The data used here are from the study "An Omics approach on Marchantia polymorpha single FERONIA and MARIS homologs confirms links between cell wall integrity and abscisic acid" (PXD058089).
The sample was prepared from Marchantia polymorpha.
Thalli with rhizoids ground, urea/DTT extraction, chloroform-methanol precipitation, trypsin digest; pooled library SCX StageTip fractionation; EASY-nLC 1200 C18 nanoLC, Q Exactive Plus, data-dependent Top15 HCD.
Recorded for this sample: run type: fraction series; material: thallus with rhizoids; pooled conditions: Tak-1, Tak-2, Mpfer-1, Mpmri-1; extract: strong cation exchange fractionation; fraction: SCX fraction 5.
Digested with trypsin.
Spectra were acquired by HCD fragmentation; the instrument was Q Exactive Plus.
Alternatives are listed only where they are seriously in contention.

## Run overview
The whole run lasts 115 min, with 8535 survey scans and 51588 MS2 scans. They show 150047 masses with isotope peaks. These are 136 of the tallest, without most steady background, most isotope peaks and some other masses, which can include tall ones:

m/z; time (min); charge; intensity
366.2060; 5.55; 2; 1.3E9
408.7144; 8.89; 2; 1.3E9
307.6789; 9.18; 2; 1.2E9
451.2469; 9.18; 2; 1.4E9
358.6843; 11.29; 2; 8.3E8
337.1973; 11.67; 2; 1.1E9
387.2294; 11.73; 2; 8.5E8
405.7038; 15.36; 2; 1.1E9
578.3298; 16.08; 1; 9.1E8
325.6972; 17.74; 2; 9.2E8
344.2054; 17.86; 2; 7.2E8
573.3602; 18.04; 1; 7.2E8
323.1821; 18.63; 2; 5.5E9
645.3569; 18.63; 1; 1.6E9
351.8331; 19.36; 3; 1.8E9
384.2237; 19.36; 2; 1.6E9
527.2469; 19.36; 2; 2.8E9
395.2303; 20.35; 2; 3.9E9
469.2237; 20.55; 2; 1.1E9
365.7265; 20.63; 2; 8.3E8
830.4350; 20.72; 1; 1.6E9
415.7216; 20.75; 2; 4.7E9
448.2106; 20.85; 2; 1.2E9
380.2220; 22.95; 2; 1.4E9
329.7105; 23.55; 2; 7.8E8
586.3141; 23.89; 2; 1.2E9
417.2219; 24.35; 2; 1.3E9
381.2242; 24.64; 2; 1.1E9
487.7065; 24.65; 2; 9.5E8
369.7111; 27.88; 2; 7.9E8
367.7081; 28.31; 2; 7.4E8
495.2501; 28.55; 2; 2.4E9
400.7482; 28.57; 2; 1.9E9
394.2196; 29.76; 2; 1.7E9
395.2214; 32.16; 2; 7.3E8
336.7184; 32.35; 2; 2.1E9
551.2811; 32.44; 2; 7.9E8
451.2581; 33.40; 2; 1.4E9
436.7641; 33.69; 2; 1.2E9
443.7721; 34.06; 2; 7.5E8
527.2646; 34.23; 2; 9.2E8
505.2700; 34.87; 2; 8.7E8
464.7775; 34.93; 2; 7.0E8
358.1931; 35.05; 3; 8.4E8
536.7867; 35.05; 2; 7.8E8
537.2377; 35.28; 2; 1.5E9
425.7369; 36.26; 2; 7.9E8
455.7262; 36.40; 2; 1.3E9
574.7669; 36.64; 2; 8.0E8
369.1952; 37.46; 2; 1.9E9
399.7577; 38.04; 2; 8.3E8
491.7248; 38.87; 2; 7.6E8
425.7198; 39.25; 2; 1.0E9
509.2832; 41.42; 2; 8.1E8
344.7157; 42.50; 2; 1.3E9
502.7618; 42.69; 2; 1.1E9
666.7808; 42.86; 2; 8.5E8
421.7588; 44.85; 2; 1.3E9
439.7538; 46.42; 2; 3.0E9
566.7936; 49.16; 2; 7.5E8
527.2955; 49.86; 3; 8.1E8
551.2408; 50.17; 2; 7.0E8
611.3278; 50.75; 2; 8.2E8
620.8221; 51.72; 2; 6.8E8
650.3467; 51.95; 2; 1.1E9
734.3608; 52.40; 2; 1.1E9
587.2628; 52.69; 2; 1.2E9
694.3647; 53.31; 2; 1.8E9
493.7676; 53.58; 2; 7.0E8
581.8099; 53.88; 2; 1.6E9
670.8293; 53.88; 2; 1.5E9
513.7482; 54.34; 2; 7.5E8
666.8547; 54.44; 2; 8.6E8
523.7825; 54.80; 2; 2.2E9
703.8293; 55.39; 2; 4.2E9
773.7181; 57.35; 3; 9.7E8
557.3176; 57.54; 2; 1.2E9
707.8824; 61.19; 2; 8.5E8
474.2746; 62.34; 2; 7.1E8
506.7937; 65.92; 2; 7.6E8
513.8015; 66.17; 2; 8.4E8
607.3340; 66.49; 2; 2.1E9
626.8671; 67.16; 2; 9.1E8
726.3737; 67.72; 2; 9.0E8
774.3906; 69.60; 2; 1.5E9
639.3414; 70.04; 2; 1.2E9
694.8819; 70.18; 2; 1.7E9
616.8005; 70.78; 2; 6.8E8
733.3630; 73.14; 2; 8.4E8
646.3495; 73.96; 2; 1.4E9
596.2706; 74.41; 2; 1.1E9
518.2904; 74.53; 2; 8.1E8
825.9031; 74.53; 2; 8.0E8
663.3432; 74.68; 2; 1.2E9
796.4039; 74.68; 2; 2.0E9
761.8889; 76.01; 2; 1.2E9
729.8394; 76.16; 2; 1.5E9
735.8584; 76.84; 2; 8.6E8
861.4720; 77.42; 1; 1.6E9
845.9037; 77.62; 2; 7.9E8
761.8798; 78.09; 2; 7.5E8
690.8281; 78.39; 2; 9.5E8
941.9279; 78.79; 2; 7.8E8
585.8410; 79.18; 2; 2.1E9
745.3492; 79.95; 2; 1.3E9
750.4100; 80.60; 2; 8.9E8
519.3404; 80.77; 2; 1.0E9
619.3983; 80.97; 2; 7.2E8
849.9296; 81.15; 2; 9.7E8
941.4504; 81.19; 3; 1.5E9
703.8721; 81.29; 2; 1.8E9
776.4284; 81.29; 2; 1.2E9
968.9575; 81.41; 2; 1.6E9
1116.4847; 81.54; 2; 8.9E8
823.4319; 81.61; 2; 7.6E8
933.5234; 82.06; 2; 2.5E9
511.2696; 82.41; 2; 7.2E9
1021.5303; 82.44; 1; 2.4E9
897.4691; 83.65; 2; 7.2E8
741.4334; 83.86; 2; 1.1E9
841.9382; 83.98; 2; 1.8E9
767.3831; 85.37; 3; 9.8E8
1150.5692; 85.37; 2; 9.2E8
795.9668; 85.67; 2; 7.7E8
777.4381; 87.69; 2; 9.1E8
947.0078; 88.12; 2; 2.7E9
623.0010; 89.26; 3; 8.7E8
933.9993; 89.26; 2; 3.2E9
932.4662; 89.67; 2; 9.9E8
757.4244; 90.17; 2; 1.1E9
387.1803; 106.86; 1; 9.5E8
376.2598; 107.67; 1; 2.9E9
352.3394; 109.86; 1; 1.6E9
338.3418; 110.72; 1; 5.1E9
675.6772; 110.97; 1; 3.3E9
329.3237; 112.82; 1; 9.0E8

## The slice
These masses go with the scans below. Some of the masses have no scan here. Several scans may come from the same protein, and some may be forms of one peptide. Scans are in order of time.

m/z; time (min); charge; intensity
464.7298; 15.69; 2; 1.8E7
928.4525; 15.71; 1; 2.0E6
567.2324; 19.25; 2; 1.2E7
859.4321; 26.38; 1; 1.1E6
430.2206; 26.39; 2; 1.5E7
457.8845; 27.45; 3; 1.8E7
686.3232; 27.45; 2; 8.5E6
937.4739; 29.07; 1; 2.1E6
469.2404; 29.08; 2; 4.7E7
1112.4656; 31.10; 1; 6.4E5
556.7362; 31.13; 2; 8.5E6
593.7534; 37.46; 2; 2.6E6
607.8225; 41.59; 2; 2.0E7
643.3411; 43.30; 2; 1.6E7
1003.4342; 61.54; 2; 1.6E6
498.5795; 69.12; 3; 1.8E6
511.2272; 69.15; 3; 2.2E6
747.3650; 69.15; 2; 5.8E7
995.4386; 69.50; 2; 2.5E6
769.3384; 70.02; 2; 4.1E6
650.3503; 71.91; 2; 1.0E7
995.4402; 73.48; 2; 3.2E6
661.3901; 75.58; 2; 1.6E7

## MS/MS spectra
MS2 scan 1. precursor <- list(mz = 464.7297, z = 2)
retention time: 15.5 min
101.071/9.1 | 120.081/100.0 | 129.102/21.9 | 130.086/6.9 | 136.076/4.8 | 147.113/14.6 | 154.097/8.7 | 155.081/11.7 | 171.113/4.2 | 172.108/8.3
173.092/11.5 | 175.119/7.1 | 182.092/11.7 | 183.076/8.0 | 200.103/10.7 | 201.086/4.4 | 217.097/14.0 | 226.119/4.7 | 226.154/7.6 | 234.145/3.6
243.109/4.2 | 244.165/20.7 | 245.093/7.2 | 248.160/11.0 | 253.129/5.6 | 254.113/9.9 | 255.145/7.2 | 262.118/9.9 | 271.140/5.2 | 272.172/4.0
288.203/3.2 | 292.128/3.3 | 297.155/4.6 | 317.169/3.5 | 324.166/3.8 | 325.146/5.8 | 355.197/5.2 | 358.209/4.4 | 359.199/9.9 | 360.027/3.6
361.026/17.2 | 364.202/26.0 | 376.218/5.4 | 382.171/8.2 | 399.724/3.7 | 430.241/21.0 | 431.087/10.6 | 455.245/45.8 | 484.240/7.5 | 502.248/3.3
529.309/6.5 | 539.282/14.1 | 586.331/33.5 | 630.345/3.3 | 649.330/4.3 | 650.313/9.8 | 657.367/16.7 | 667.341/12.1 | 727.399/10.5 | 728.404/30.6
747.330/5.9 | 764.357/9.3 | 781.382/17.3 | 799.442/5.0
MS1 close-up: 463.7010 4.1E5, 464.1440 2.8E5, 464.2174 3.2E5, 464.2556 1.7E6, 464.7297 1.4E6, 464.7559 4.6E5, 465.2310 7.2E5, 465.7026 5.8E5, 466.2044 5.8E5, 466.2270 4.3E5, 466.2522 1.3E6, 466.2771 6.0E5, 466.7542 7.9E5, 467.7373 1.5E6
Annotation: 101.071 [imm Q] | 120.081 [imm F] | 129.102 [y1-H2O] | 130.086 [y1-NH3] | 136.076 [imm Y] | 147.113 [y1] | 245.093 [b2-NH3] | 248.160 [y2] | 262.118 [b2] | 358.209 [y3-H2O] | 376.218 [y3] | 539.282 [y4] | 649.330 [y5-H2O] | 650.313 [y5-NH3] | 667.341 [y5] | 764.357 [y6-NH3] | 781.382 [y6]
Peptide call: FNQYQTK [high, 99%]
Further peaks fit a co-eluting peptide: QAAAGVASPR, charge 2, m/z 464.25; its peaks: 175.119 [y1] | 200.103 [b2] | 271.140 [b3] | 272.172 [y2] | 430.241 [y4] | 529.309 [y5] | 586.331 [y6] | 657.367 [y7] | 728.404 [y8] | 799.442 [y9]

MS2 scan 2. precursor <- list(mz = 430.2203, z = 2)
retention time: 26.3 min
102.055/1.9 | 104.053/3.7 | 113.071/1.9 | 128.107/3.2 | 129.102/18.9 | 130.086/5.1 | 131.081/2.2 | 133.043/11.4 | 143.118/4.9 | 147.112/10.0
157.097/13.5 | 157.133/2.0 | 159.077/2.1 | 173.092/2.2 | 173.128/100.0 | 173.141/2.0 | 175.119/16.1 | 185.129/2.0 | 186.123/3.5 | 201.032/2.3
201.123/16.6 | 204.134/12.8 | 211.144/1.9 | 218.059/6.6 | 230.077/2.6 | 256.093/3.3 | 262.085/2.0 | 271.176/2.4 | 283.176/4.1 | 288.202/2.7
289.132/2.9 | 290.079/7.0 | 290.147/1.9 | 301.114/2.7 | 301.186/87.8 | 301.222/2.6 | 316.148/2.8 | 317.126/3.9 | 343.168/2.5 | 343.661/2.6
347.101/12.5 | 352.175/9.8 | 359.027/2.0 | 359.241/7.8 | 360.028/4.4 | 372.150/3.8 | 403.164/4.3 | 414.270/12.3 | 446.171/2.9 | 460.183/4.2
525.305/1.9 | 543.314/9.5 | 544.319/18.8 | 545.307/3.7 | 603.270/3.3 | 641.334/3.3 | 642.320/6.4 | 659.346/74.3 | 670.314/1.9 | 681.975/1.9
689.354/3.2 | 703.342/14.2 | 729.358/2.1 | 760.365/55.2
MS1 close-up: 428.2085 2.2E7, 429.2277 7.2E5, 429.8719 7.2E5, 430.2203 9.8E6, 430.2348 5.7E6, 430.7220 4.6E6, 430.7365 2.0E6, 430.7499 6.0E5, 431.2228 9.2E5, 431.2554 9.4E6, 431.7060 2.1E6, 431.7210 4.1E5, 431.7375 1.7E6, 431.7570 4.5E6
Annotation: 102.055 [imm E] | 129.102 [a2] | 130.086 [y1-NH3] | 133.043 [imm C(cam)] | 147.112 [y1] | 157.097 [b2] | 186.123 [y2-H2O] | 204.134 [y2] | 211.144 [int LP] | 218.059 [int GC[Carbamidomethyl]] | 262.085 [int C[Carbamidomethyl]E-CO] | 283.176 [y3-H2O] | 289.132 [a3] | 290.079 [int C[Carbamidomethyl]E] | 301.186 [y3] | 317.126 [b3] | 343.168 [y6-H2O++] | 343.661 [y6-NH3++] | 347.101 [int GC[Carbamidomethyl]E] | 352.175 [y6++] | 403.164 [int C[Carbamidomethyl]EL] | 414.270 [y4] | 446.171 [b4] | 460.183 [int GC[Carbamidomethyl]EL] | 525.305 [y5-H2O] | 543.314 [y5] | 703.342 [y6] | 760.365 [y7]
Peptide call: VGC[Carbamidomethyl]ELPGK [high, 99%]

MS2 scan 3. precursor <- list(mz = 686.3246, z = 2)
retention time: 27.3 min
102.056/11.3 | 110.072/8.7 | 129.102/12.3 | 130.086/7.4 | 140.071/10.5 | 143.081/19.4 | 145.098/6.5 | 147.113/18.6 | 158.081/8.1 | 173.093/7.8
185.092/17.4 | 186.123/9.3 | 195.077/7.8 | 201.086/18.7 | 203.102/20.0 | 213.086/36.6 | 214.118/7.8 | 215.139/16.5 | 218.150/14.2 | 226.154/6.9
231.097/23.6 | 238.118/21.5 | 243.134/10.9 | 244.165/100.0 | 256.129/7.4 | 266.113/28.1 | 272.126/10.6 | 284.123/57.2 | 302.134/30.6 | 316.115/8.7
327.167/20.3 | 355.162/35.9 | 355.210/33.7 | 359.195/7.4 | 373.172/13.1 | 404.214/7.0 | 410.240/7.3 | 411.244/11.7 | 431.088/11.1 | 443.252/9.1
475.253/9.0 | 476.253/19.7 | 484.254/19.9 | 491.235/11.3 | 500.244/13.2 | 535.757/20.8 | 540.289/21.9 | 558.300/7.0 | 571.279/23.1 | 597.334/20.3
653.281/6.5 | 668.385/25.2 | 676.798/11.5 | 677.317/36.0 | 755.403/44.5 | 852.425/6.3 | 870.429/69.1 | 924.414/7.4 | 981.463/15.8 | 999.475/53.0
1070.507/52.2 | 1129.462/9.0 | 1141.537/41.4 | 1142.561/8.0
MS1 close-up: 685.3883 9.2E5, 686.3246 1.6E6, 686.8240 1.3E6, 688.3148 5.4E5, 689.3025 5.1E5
Annotation: 102.056 [a1] | 110.072 [imm H] | 129.102 [y1-H2O] | 130.086 [y1-NH3] | 143.081 [int AA] | 145.098 [int TA-CO] | 147.113 [y1] | 173.093 [int TA] | 201.086 [int AE] | 203.102 [a2] | 213.086 [b2-H2O] | 215.139 [int LE-CO] | 218.150 [y2] | 231.097 [b2] | 243.134 [int LE] | 272.126 [int AAE] | 284.123 [b3-H2O] | 302.134 [b3] | 316.115 [int AED] | 355.162 [b4-H2O] | 355.210 [y3] | 373.172 [b4] | 484.254 [y4] | 491.235 [y9-H2O++] | 500.244 [y9++] | 535.757 [y10++] | 571.279 [y11++] | 597.334 [y5] | 668.385 [y6] | 677.317 [p-H2O++] | 755.403 [y7] | 852.425 [y8-H2O] | 870.429 [y8] | 981.463 [y9-H2O] | 999.475 [y9] | 1070.507 [y10] | 1141.537 [y11]
Peptide call: ETAAEDSALEHAK [high, 99%]

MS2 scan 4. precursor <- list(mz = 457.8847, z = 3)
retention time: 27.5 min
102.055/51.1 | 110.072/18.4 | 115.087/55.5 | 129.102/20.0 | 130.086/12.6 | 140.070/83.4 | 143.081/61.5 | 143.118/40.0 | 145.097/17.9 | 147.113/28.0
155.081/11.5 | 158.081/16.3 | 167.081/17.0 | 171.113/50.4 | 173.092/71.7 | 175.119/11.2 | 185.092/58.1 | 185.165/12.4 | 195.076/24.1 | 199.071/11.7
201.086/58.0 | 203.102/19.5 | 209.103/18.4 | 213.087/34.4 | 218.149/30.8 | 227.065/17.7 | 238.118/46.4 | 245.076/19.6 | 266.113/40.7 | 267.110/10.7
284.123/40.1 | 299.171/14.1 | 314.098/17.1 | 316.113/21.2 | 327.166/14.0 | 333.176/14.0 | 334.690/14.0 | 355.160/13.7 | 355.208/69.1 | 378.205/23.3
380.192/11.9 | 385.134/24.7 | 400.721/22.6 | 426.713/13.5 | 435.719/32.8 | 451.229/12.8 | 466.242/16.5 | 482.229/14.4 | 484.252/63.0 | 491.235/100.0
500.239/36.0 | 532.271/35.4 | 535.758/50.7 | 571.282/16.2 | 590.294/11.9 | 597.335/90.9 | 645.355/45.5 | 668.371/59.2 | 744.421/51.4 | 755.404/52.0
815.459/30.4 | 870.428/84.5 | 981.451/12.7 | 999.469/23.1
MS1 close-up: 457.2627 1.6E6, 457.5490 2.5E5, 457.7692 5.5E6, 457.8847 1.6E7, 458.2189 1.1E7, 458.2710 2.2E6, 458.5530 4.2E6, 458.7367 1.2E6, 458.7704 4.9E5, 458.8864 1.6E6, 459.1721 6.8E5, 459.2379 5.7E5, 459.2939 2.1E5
The same neutral mass as scan 3, in a different charge state and at about the same time. Recurring here: scan 3's y5, y6, y7, y8, y9, y9++, y10++ and y11++.
Annotation: 102.055 [a1] | 110.072 [imm H] | 115.087 [int AA-CO] | 129.102 [y1-H2O] | 130.086 [y1-NH3] | 143.081 [int AA] | 145.097 [int TA-CO] | 147.113 [y1] | 155.081 [int TA-H2O] | 173.092 [int TA] | 201.086 [int AE] | 203.102 [a2] | 209.103 [int HA] | 213.087 [b2-H2O] | 218.149 [y2] | 227.065 [int ED-H2O] | 245.076 [int ED] | 267.110 [int EH] | 284.123 [b3-H2O] | 299.171 [y5++] | 316.113 [int AED] | 334.690 [y6++] | 355.160 [b4-H2O] | 355.208 [y3] | 378.205 [y7++] | 380.192 [int LEH] | 426.713 [y8-H2O++] | 435.719 [y8++] | 451.229 [int ALEH] | 466.242 [y4-H2O] | 484.252 [y4] | 491.235 [y9-H2O++] | 500.239 [y9++] | 535.758 [y10++] | 571.282 [y11++] | 597.335 [y5] | 668.371 [y6] | 755.404 [y7] | 870.428 [y8] | 999.469 [y9]
Peptide call: ETAAEDSALEHAK [high, 99%]
Further peaks fit a co-eluting peptide: VAVLAQGEK, charge 2, m/z 457.77; its peaks: 171.113 [b2] | 333.176 [y3] | 532.271 [y5] | 645.355 [y6] | 744.421 [y7] | 815.459 [y8]

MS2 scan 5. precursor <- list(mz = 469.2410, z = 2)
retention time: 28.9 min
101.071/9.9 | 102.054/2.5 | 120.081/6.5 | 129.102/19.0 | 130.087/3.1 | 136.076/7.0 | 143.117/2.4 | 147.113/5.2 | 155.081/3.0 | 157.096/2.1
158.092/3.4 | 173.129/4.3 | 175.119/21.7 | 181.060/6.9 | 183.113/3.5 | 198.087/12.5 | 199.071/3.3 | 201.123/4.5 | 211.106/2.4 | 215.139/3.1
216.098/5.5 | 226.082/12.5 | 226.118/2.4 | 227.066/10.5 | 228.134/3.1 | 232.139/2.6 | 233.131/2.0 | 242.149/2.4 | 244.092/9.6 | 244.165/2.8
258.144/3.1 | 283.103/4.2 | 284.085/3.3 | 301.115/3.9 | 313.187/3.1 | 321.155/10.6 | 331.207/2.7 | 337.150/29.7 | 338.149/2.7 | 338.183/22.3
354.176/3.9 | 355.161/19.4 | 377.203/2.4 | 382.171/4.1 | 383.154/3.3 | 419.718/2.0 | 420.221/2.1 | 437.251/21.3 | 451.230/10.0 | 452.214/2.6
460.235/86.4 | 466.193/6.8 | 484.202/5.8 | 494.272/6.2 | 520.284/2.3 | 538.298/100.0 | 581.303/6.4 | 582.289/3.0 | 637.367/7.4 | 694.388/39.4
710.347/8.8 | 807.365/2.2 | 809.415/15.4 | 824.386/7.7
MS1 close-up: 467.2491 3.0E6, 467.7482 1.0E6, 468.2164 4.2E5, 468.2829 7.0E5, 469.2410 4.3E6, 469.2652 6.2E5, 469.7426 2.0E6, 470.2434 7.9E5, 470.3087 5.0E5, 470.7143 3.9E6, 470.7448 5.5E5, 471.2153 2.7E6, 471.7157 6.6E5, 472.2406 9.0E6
Annotation: 101.071 [a1] | 129.102 [int GV-CO] | 136.076 [imm Y] | 157.096 [int GV] | 158.092 [y1-NH3] | 173.129 [int VT-CO] | 175.119 [y1] | 183.113 [int VT-H2O] | 201.123 [int VT] | 216.098 [a2] | 226.082 [b2-H2O] | 227.066 [b2-NH3] | 244.092 [b2] | 258.144 [int GVT] | 283.103 [b3-H2O] | 284.085 [b3-NH3] | 301.115 [b3] | 321.155 [y2-NH3] | 338.183 [y2] | 382.171 [b4-H2O] | 383.154 [b4-NH3] | 420.221 [y3-NH3] | 437.251 [y3] | 460.235 [p-H2O++] | 484.202 [b5-NH3] | 520.284 [y4-H2O] | 538.298 [y4] | 582.289 [b6-H2O] | 637.367 [y5] | 694.388 [y6] | 809.415 [y7]
Peptide call: QDGVTVYR [high, 99%]

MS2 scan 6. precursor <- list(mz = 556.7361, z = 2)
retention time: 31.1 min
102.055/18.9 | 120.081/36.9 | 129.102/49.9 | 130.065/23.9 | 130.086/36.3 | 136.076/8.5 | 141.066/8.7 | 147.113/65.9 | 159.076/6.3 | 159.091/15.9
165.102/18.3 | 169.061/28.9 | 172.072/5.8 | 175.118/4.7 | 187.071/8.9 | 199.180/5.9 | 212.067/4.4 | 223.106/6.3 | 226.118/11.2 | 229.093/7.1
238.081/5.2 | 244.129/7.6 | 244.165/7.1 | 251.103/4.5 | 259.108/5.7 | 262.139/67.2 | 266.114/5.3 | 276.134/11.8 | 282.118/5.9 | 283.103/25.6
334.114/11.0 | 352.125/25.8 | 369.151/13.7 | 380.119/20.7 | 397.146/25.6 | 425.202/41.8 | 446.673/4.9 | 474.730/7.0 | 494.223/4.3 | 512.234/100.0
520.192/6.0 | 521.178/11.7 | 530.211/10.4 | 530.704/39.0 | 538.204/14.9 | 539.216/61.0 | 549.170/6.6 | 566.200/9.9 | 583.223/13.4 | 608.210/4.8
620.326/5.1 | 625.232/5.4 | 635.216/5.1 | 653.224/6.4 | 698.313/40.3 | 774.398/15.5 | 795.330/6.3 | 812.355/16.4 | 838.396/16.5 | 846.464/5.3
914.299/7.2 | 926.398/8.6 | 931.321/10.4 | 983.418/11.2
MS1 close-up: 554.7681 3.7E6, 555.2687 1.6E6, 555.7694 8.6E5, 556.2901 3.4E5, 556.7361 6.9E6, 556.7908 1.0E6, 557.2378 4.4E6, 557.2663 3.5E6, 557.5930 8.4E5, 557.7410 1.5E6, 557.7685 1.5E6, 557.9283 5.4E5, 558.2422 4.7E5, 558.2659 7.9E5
Annotation: 102.055 [a1] | 129.102 [y1-H2O] | 130.086 [y1-NH3] | 136.076 [imm Y] | 147.113 [y1] | 159.076 [a2] | 159.091 [imm W] | 169.061 [b2-H2O] | 172.072 [int GN] | 187.071 [b2] | 223.106 [int SY-CO] | 229.093 [int NN] | 244.129 [y2-H2O] | 251.103 [int SY] | 262.139 [y2] | 283.103 [b3-H2O] | 397.146 [b4-H2O] | 425.202 [y3] | 494.223 [y4-H2O] | 512.234 [y4] | 583.223 [b5-H2O] | 698.313 [y5] | 795.330 [y6-NH3] | 812.355 [y6] | 926.398 [y7] | 983.418 [y8]
Peptide call: EGNNWSYDK [high, 99%]

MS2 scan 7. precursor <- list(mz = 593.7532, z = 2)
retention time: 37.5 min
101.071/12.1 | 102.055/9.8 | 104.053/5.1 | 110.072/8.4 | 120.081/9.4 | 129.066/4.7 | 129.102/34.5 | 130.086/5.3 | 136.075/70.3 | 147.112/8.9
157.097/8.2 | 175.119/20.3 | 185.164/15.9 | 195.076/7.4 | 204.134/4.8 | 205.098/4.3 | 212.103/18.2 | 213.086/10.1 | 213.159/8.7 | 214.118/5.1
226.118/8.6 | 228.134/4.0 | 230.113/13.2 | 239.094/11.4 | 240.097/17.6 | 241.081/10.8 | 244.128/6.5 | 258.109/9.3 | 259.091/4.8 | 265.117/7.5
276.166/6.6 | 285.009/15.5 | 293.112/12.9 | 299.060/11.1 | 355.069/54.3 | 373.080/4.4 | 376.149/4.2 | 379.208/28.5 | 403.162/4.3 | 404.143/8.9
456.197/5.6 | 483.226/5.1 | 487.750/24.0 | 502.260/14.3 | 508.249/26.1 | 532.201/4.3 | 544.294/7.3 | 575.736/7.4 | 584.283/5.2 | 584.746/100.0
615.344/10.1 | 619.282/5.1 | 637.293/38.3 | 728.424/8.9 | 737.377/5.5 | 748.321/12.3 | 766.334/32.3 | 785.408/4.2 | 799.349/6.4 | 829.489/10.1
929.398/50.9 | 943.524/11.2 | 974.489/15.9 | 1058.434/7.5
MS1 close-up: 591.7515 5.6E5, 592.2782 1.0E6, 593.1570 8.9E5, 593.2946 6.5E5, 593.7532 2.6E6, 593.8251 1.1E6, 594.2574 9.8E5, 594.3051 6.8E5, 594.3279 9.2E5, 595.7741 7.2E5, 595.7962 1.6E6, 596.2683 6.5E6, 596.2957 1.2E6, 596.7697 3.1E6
Annotation: 101.071 [a1] | 102.055 [imm E] | 120.081 [imm F] | 136.075 [imm Y] | 175.119 [y1] | 205.098 [int GF] | 230.113 [a2] | 240.097 [b2-H2O] | 241.081 [b2-NH3] | 258.109 [b2] | 259.091 [int EE] | 265.117 [int EY-CO] | 293.112 [int EY] | 379.208 [y3] | 403.162 [b3-H2O] | 404.143 [b3-NH3] | 456.197 [y7-H2O++] | 508.249 [y4] | 532.201 [b4-H2O] | 584.746 [p-H2O++] | 619.282 [y5-H2O] | 637.293 [y5] | 748.321 [y6-H2O] | 766.334 [y6] | 929.398 [y7] | 1058.434 [y8]
Peptide call: QEYEEEGFR [high, 99%]

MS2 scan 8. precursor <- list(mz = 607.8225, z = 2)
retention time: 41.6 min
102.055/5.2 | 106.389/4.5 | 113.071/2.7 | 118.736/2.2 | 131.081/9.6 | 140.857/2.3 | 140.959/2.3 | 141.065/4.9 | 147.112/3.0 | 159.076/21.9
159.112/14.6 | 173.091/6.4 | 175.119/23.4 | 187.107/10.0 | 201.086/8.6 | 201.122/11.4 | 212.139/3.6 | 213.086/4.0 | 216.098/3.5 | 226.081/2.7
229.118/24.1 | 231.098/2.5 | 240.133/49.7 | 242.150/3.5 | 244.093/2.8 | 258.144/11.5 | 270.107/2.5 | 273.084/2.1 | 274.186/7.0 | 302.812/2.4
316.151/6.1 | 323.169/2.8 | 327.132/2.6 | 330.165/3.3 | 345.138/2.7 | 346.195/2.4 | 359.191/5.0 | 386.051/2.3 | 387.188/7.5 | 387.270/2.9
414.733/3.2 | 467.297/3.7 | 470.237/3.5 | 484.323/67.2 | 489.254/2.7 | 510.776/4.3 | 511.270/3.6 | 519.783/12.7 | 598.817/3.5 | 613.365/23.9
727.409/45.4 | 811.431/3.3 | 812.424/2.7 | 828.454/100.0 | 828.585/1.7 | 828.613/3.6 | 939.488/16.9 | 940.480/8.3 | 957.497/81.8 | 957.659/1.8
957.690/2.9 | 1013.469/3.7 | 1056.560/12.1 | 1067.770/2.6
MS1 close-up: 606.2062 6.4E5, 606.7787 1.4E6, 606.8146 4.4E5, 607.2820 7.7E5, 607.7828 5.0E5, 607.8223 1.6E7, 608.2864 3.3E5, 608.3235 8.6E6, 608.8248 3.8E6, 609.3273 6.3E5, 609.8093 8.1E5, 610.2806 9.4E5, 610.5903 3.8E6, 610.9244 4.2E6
Annotation: 102.055 [imm E] | 131.081 [a2] | 141.065 [b2-H2O] | 159.076 [b2] | 159.112 [int SV-CO] | 175.119 [y1] | 187.107 [int SV] | 201.122 [int VE-CO] | 213.086 [int ET-H2O] | 216.098 [int TN] | 226.081 [int NE-H2O] | 229.118 [int VE] | 231.098 [int ET] | 240.133 [b3-H2O] | 244.093 [int NE] | 258.144 [b3] | 274.186 [y2] | 316.151 [int SVE] | 330.165 [int VET] | 345.138 [int ETN] | 359.191 [a4] | 387.188 [b4] | 387.270 [y3] | 414.733 [y7++] | 467.297 [y4-NH3] | 484.323 [y4] | 519.783 [y9-H2O++] | 598.817 [p-H2O++] | 613.365 [y5] | 727.409 [y6] | 811.431 [y7-NH3] | 828.454 [y7] | 939.488 [y8-H2O] | 957.497 [y8] | 1056.560 [y9]
Peptide call: ASVETNEPLVR [high, 99%]

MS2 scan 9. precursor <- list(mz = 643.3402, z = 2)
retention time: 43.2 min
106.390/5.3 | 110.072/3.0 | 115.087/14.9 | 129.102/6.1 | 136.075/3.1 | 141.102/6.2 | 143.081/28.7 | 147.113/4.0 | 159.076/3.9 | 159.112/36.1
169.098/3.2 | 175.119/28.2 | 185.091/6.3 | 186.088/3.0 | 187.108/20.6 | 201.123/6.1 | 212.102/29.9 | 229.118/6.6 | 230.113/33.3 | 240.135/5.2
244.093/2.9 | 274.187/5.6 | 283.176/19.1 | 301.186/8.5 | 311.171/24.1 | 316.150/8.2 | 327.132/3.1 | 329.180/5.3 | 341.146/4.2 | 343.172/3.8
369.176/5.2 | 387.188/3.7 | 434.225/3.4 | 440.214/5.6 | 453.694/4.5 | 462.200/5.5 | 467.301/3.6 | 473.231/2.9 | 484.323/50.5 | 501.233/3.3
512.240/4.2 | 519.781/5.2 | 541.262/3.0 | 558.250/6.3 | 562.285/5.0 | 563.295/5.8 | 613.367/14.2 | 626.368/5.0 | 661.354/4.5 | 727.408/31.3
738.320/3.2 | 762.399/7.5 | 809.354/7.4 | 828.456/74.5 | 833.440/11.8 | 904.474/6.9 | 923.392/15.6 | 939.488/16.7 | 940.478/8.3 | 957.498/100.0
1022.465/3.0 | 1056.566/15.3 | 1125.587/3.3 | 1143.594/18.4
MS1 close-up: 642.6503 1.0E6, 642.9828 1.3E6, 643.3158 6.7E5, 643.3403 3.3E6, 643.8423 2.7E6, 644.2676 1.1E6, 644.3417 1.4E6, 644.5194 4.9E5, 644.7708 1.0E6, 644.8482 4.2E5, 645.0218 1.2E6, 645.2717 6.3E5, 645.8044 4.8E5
Compared with scan 8, this peptide measures about 71.04 Da heavier. Recurring here: scan 8's y1, y2, y4, y5, y6, y7, y8 and y9. Shifted by that mass: that scan's b2 to 230.113 (b3 here), b3 to 329.180 (b4 here).
Annotation: 115.087 [a2] | 143.081 [b2] | 159.076 [int AS] | 159.112 [int SV-CO] | 169.098 [int SV-H2O] | 175.119 [y1] | 187.108 [int SV] | 201.123 [int VE-CO] | 212.102 [b3-H2O] | 229.118 [int VE] | 230.113 [b3] | 244.093 [int NE] | 274.187 [y2] | 301.186 [a4] | 311.171 [b4-H2O] | 316.150 [int SVE] | 329.180 [b4] | 341.146 [int NEP] | 387.188 [int ASVE] | 440.214 [b5-H2O] | 467.301 [y4-NH3] | 484.323 [y4] | 519.781 [y9-H2O++] | 541.262 [b6-H2O] | 563.295 [y10-H2O++] | 613.367 [y5] | 727.408 [y6] | 828.456 [y7] | 939.488 [y8-H2O] | 940.478 [y8-NH3] | 957.498 [y8] | 1056.566 [y9] | 1125.587 [y10-H2O] | 1143.594 [y10]
Peptide call: AASVETNEPLVR [high, 99%]

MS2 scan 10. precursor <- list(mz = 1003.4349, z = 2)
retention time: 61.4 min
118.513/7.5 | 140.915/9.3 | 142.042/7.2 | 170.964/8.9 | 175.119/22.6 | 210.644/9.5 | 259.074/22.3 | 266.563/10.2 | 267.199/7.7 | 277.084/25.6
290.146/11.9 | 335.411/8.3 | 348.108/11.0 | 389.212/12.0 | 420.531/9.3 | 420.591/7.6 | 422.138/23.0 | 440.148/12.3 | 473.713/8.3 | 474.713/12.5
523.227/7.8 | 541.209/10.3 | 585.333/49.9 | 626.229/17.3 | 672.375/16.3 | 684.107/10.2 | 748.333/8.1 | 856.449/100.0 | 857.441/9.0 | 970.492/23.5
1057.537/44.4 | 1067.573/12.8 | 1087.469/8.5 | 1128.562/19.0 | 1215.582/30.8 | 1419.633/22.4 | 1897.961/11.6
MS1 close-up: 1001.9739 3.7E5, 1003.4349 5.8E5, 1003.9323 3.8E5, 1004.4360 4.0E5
Annotation: 175.119 [y1] | 259.074 [b2-H2O] | 277.084 [b2] | 290.146 [y2] | 389.212 [y3] | 422.138 [b3-H2O] | 440.148 [b3] | 585.333 [y5] | 626.229 [b5-H2O] | 672.375 [y6] | 856.449 [y8] | 970.492 [y9] | 1057.537 [y10] | 1128.562 [y11] | 1215.582 [y12] | 1419.633 [y14]
Peptide call: EM[Oxidation]YFGM[Oxidation]SASNPSSPVVDR [high, 99%]

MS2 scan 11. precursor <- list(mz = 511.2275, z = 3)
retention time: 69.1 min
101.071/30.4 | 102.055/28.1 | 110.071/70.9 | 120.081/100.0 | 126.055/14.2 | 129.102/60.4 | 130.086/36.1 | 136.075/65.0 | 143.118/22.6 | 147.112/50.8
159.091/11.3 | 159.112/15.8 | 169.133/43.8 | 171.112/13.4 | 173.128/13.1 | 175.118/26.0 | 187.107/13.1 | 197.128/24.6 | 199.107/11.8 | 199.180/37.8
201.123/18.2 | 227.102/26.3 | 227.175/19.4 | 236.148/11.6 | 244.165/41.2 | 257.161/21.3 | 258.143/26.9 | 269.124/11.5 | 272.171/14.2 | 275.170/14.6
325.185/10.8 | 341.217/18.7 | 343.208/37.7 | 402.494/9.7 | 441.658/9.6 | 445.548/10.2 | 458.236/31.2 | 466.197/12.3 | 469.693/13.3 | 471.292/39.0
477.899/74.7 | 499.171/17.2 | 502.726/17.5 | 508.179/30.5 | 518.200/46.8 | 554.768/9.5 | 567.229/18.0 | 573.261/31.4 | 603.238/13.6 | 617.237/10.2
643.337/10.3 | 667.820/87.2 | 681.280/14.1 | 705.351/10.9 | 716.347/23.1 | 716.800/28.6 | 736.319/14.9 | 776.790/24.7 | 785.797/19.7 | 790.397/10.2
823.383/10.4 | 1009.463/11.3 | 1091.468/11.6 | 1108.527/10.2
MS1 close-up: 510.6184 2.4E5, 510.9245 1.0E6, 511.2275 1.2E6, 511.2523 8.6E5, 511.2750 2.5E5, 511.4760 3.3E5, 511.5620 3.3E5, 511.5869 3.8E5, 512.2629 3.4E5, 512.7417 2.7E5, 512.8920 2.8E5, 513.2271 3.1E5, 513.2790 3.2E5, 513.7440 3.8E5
Annotation: no assignments
Peptide call: unknown

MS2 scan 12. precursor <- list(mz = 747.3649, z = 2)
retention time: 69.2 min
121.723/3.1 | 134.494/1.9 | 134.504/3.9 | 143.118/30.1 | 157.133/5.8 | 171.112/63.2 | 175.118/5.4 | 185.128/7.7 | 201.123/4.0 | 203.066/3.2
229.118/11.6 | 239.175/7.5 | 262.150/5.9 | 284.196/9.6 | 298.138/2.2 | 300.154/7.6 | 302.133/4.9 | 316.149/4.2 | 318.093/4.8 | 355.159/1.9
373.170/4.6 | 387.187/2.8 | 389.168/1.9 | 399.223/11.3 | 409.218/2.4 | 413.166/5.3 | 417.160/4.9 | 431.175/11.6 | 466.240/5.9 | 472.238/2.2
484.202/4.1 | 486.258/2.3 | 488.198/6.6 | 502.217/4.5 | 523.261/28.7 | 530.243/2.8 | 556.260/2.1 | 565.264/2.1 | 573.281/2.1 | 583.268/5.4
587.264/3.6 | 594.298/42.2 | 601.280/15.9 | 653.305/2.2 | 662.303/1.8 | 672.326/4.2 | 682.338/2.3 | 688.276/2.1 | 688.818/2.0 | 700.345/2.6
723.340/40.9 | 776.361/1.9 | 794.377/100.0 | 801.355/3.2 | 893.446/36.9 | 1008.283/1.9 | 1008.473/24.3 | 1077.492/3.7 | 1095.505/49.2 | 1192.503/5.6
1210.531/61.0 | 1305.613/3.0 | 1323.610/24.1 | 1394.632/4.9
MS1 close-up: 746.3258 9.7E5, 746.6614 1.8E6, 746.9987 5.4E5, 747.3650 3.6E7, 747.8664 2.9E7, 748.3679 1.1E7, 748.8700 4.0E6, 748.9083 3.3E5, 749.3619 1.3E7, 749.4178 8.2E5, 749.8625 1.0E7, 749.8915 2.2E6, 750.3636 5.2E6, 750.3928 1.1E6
Annotation: 143.118 [a2] | 157.133 [int AL-CO] | 171.112 [b2] | 175.118 [y1] | 185.128 [int AL] | 201.123 [int LD-CO] | 203.066 [int DS] | 229.118 [int LD] | 262.150 [y2] | 284.196 [b3] | 298.138 [int LDS-H2O] | 300.154 [int ALD] | 302.133 [int SDV] | 316.149 [int LDS] | 318.093 [int DSD] | 373.170 [int SDVA] | 387.187 [int ALDS] | 399.223 [b4] | 409.218 [y3] | 417.160 [int DSDV] | 431.175 [int LDSD] | 466.240 [y4] | 486.258 [b5] | 523.261 [y5] | 583.268 [b6-H2O] | 594.298 [y6] | 601.280 [b6] | 653.305 [y13-H2O++] | 682.338 [b7-H2O] | 688.818 [y14-H2O++] | 700.345 [b7] | 723.340 [y7] | 776.361 [y8-H2O] | 794.377 [y8] | 893.446 [y9] | 1008.473 [y10] | 1077.492 [y11-H2O] | 1095.505 [y11] | 1210.531 [y12] | 1305.613 [y13-H2O] | 1323.610 [y13]
Peptide call: VALDSDVAEAGGFSR [high, 99%]

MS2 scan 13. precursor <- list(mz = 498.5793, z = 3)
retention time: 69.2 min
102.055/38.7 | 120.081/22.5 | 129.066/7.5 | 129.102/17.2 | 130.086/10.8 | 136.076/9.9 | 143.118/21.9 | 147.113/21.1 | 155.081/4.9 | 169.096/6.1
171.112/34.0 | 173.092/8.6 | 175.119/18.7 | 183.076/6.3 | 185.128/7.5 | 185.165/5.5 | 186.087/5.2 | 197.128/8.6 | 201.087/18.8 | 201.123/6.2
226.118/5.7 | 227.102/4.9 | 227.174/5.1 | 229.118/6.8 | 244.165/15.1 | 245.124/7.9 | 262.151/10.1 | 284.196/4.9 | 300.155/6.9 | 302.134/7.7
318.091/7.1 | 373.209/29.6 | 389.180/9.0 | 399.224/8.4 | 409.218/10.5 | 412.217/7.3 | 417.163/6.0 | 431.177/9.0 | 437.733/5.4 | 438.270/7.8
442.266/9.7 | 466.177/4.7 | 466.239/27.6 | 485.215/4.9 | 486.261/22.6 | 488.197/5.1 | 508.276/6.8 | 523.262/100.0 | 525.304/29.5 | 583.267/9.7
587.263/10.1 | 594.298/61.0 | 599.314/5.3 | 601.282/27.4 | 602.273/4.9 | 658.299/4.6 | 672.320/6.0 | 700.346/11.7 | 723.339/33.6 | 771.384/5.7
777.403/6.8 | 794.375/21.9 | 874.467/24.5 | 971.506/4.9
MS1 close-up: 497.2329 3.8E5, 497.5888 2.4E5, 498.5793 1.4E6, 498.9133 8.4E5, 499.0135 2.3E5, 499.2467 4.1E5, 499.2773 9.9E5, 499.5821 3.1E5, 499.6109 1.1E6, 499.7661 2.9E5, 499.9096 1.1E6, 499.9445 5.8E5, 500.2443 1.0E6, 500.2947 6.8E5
The same neutral mass as scan 12, in a different charge state and at about the same time. Shared peaks include that scan's y1, y2, y3, y4, y5, y6, y7 and y8.
Annotation: 102.055 [imm E] | 120.081 [imm F] | 129.066 [int AG] | 143.118 [a2] | 171.112 [b2] | 173.092 [int AE-CO] | 175.119 [y1] | 183.076 [int AE-H2O] | 185.128 [int AL] | 186.087 [int AGG] | 201.087 [int AE] | 201.123 [int LD-CO] | 229.118 [int LD] | 245.124 [y2-NH3] | 262.151 [y2] | 284.196 [b3] | 300.155 [int ALD] | 302.134 [int SDV] | 318.091 [int DSD] | 389.180 [y8-NH3++] | 399.224 [b4] | 409.218 [y3] | 417.163 [int DSDV] | 431.177 [int LDSD] | 466.239 [y4] | 486.261 [b5] | 523.262 [y5] | 583.267 [b6-H2O] | 594.298 [y6] | 601.282 [b6] | 700.346 [b7] | 723.339 [y7] | 771.384 [b8] | 794.375 [y8]
Peptide call: VALDSDVAEAGGFSR [high, 99%]
Further peaks fit a co-eluting peptide: DKAPLPPGSFIPEK, charge 3, m/z 499.28; its peaks: 147.113 [y1] | 373.209 [y3] | 412.217 [b4] | 525.304 [b5] | 874.467 [y8]

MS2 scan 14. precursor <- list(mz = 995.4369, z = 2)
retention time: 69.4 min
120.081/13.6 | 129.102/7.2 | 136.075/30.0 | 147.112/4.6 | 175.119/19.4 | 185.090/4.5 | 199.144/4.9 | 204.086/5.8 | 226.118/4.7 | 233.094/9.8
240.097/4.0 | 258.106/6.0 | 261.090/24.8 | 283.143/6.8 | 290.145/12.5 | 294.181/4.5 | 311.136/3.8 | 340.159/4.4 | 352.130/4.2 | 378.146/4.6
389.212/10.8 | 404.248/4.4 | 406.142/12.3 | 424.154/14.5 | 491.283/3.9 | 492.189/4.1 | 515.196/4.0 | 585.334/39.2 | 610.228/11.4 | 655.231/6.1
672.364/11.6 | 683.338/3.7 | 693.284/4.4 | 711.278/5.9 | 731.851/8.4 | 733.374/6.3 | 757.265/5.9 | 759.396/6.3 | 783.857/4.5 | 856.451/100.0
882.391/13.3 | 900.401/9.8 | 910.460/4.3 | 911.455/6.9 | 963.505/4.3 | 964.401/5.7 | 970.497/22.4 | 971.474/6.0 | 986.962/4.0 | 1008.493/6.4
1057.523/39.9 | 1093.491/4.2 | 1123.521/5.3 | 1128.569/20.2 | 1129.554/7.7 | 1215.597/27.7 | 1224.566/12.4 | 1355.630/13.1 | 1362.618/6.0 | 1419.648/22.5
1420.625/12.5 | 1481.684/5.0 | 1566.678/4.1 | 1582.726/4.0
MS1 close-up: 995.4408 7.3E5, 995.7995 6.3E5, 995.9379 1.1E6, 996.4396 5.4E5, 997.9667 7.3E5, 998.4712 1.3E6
Against scan 10, this peptide measures about 16.00 Da lighter. Recurring here: scan 10's y5, y6, y8, y9, y10, y11, y12 and y14. Shifted by that mass: that scan's b2 to 261.090, b3 to 424.154.
Annotation: 120.081 [imm F] | 136.075 [imm Y] | 175.119 [y1] | 185.090 [int PS] | 199.144 [int VV] | 233.094 [a2] | 261.090 [b2] | 283.143 [int YF-CO] | 290.145 [y2] | 311.136 [int YF] | 352.130 [int FGM[Oxidation]] | 389.212 [y3] | 406.142 [b3-H2O] | 424.154 [b3] | 515.196 [int YFGM[Oxidation]] | 585.334 [y5] | 610.228 [b5-H2O] | 672.364 [y6] | 711.278 [b6-CH4SO] | 757.265 [b6-H2O] | 759.396 [y7] | 783.857 [y15++] | 856.451 [y8] | 970.497 [y9] | 1057.523 [y10] | 1128.569 [y11] | 1215.597 [y12] | 1362.618 [y13] | 1419.648 [y14]
Peptide call: EMYFGM[Oxidation]SASNPSSPVVDR [high, 99%]

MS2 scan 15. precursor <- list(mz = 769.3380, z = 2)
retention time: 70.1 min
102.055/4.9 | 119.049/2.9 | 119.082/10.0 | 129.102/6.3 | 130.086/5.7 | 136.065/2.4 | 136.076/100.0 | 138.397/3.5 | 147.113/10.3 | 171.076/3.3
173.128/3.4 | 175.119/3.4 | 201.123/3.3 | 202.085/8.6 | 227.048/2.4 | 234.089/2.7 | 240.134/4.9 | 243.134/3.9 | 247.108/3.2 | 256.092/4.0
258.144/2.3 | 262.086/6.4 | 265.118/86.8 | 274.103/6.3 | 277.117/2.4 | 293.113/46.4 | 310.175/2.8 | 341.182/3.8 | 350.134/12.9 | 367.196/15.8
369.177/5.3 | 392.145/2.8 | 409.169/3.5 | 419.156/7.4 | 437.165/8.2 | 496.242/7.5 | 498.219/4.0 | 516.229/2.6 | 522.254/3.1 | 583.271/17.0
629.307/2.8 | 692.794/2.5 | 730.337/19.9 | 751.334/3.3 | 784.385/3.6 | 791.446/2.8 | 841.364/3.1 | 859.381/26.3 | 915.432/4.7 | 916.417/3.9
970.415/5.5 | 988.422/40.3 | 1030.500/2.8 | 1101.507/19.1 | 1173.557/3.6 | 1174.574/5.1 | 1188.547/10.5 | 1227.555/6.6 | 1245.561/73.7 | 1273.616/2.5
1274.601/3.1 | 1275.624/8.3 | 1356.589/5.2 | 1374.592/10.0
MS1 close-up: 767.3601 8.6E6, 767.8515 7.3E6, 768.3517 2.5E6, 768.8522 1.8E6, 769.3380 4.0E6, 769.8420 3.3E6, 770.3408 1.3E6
Annotation: 102.055 [imm E] | 129.102 [y1-H2O] | 130.086 [y1-NH3] | 136.076 [imm Y] | 147.113 [y1] | 173.128 [int SL-CO] | 201.123 [int SL] | 240.134 [int GSL-H2O] | 243.134 [int LE] | 256.092 [int EGS-H2O] | 258.144 [int GSL] | 265.118 [a2] | 274.103 [int EGS] | 277.117 [int EF] | 293.113 [b2] | 310.175 [y2] | 350.134 [b3] | 367.196 [y3] | 409.169 [a4] | 419.156 [b4-H2O] | 437.165 [b4] | 496.242 [y4] | 583.271 [y5] | 730.337 [y6] | 841.364 [y7-H2O] | 859.381 [y7] | 970.415 [y8-H2O] | 988.422 [y8] | 1101.507 [y9] | 1188.547 [y10] | 1227.555 [y11-H2O] | 1245.561 [y11] | 1356.589 [y12-H2O] | 1374.592 [y12]
Peptide call: YEGSLEEFSEGYK [high, 99%]

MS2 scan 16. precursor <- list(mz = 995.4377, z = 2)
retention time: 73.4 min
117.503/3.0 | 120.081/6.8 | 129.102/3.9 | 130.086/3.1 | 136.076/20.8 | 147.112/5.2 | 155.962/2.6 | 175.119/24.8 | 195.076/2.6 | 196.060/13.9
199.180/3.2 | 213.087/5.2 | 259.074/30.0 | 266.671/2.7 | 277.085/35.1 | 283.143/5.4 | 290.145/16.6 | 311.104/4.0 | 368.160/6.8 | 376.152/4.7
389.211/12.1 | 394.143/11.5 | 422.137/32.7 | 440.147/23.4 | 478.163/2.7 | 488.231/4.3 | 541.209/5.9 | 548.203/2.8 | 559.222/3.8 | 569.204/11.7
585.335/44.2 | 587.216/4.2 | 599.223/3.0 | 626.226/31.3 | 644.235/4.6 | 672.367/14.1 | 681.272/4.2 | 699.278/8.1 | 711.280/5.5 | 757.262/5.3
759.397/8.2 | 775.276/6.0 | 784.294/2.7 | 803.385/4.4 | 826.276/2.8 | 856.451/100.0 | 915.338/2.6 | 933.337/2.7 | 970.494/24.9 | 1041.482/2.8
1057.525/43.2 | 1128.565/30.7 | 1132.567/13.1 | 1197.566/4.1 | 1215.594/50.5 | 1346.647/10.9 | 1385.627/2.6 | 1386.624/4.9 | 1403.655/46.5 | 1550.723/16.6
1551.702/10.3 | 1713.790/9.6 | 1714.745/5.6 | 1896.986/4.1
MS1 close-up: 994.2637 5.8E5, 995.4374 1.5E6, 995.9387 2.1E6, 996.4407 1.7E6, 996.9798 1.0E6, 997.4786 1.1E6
Same precursor as scan 14, but 4 min later. A modification may sit on another residue here, which would move the fragments between the two sites. Recurring here: scan 14's y5, y6, y7, y8, y9, y10, y11 and y12.
Annotation: 120.081 [imm F] | 136.076 [imm Y] | 175.119 [y1] | 213.087 [b2-CH4SO] | 259.074 [b2-H2O] | 277.085 [b2] | 290.145 [y2] | 311.104 [int M[Oxidation]Y] | 368.160 [int YFG] | 376.152 [b3-CH4SO] | 389.211 [y3] | 422.137 [b3-H2O] | 440.147 [b3] | 559.222 [a4] | 569.204 [b4-H2O] | 585.335 [y5] | 587.216 [b4] | 626.226 [b5-H2O] | 644.235 [b5] | 672.367 [y6] | 711.280 [b6-CH4SO] | 757.262 [b6-H2O] | 759.397 [y7] | 775.276 [b6] | 856.451 [y8] | 915.338 [b8-H2O] | 933.337 [b8] | 970.494 [y9] | 1057.525 [y10] | 1128.565 [y11] | 1215.594 [y12] | 1386.624 [y14-NH3] | 1403.655 [y14] | 1550.723 [y15] | 1713.790 [y16]
Peptide call: EM[Oxidation]YFGMSASNPSSPVVDR [high, 99%]

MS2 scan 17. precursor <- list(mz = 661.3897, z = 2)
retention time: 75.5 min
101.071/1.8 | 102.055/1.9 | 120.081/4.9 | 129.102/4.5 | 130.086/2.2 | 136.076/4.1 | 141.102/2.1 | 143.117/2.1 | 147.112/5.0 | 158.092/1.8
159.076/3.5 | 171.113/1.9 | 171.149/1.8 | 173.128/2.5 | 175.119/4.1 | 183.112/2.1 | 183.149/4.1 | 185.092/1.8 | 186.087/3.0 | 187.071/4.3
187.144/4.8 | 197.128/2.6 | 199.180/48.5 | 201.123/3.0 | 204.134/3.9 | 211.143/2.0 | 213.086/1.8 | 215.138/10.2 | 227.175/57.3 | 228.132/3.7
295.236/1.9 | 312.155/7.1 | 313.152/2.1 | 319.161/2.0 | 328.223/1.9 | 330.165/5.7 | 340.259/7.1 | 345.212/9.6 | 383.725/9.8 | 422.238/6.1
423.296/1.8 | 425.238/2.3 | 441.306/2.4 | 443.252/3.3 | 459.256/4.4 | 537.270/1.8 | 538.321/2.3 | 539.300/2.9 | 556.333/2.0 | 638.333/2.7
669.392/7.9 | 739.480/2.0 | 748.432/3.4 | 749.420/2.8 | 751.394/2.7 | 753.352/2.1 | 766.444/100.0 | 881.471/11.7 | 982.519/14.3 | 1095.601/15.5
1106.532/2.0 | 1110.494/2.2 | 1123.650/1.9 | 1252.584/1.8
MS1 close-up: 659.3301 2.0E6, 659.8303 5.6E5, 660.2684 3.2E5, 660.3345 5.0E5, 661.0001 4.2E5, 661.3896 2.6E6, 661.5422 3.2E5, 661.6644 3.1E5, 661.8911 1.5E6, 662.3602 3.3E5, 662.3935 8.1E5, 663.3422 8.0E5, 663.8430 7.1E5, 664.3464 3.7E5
Annotation: 129.102 [y1-H2O] | 130.086 [y1-NH3] | 147.112 [y1] | 183.149 [int PL-CO] | 185.092 [int DP-CO] | 187.144 [int LT-CO] | 197.128 [int LT-H2O] | 199.180 [a2] | 211.143 [int PL] | 213.086 [int DP] | 215.138 [int LT] | 227.175 [b2] | 228.132 [int LN] | 312.155 [int LTD-H2O] | 313.152 [int NPT] | 328.223 [int LLT] | 330.165 [int LTD] | 340.259 [b3] | 345.212 [y3] | 383.725 [y7++] | 422.238 [int PPLN] | 423.296 [b4-H2O] | 441.306 [b4] | 443.252 [int LLTD] | 459.256 [y4] | 538.321 [b5-H2O] | 539.300 [y10-H2O++] | 556.333 [b5] | 669.392 [y6] | 748.432 [y7-H2O] | 749.420 [y7-NH3] | 766.444 [y7] | 881.471 [y8] | 982.519 [y9] | 1095.601 [y10]
Peptide call: ILLTDPPLNPTK [high, 99%]

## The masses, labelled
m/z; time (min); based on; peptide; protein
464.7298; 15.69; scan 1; FNQYQTK; 1,4-alpha-glucan branching enzyme (A0A176VHX8)
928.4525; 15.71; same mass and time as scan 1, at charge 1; FNQYQTK; 1,4-alpha-glucan branching enzyme (A0A176VHX8)
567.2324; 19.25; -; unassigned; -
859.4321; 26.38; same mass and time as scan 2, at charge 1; VGC[Carbamidomethyl]ELPGK; 1,4-alpha-glucan branching enzyme (A0A176VHX8)
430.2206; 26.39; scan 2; VGC[Carbamidomethyl]ELPGK; 1,4-alpha-glucan branching enzyme (A0A176VHX8)
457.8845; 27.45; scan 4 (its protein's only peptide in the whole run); ETAAEDSALEHAK; Uncharacterized protein (A0A2R6WJV3) (rests on one peptide)
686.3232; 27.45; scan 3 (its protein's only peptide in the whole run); ETAAEDSALEHAK; Uncharacterized protein (A0A2R6WJV3) (rests on one peptide)
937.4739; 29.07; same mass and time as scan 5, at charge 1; QDGVTVYR; 1,4-alpha-glucan branching enzyme (A0A176VHX8)
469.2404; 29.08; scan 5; QDGVTVYR; 1,4-alpha-glucan branching enzyme (A0A176VHX8)
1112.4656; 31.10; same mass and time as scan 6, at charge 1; EGNNWSYDK; 1,4-alpha-glucan branching enzyme (A0A176VHX8)
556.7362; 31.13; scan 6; EGNNWSYDK; 1,4-alpha-glucan branching enzyme (A0A176VHX8)
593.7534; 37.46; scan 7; QEYEEEGFR; Actin-related protein 2 (A0A176VJK7)
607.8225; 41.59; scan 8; ASVETNEPLVR; 1,4-alpha-glucan branching enzyme (A0A176VHX8)
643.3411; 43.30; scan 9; AASVETNEPLVR; 1,4-alpha-glucan branching enzyme (A0A176VHX8)
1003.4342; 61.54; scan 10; EM[Oxidation]YFGM[Oxidation]SASNPSSPVVDR; 1,4-alpha-glucan branching enzyme (A0A176VHX8)
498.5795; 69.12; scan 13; VALDSDVAEAGGFSR; 1,4-alpha-glucan branching enzyme (A0A176VHX8)
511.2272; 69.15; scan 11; unassigned; -
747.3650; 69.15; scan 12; VALDSDVAEAGGFSR; 1,4-alpha-glucan branching enzyme (A0A176VHX8)
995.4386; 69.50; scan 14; EMYFGM[Oxidation]SASNPSSPVVDR; 1,4-alpha-glucan branching enzyme (A0A176VHX8)
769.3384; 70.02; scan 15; YEGSLEEFSEGYK; 1,4-alpha-glucan branching enzyme (A0A176VHX8)
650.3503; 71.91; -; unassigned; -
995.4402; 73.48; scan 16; EM[Oxidation]YFGMSASNPSSPVVDR; 1,4-alpha-glucan branching enzyme (A0A176VHX8)
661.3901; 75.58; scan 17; ILLTDPPLNPTK; Actin-related protein 2 (A0A176VJK7)

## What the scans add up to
- Scans 1, 2, 5, 6, 8, 9, 10, 12, 13, 14, 15 and 16: 9 peptides of 1,4-alpha-glucan branching enzyme (AXG93_3873s1260, A0A176VHX8). These scans cover residues 81-92, 122-128, 135-147, 154-161, 576-593, 632-640, 716-723 and 726-740 of its 831 residues.
- Scans 7 and 17: 2 peptides of Actin-related protein 2 (AXG93_2269s1080, A0A176VJK7). These scans cover residues 153-164 and 422-430 of its 438 residues.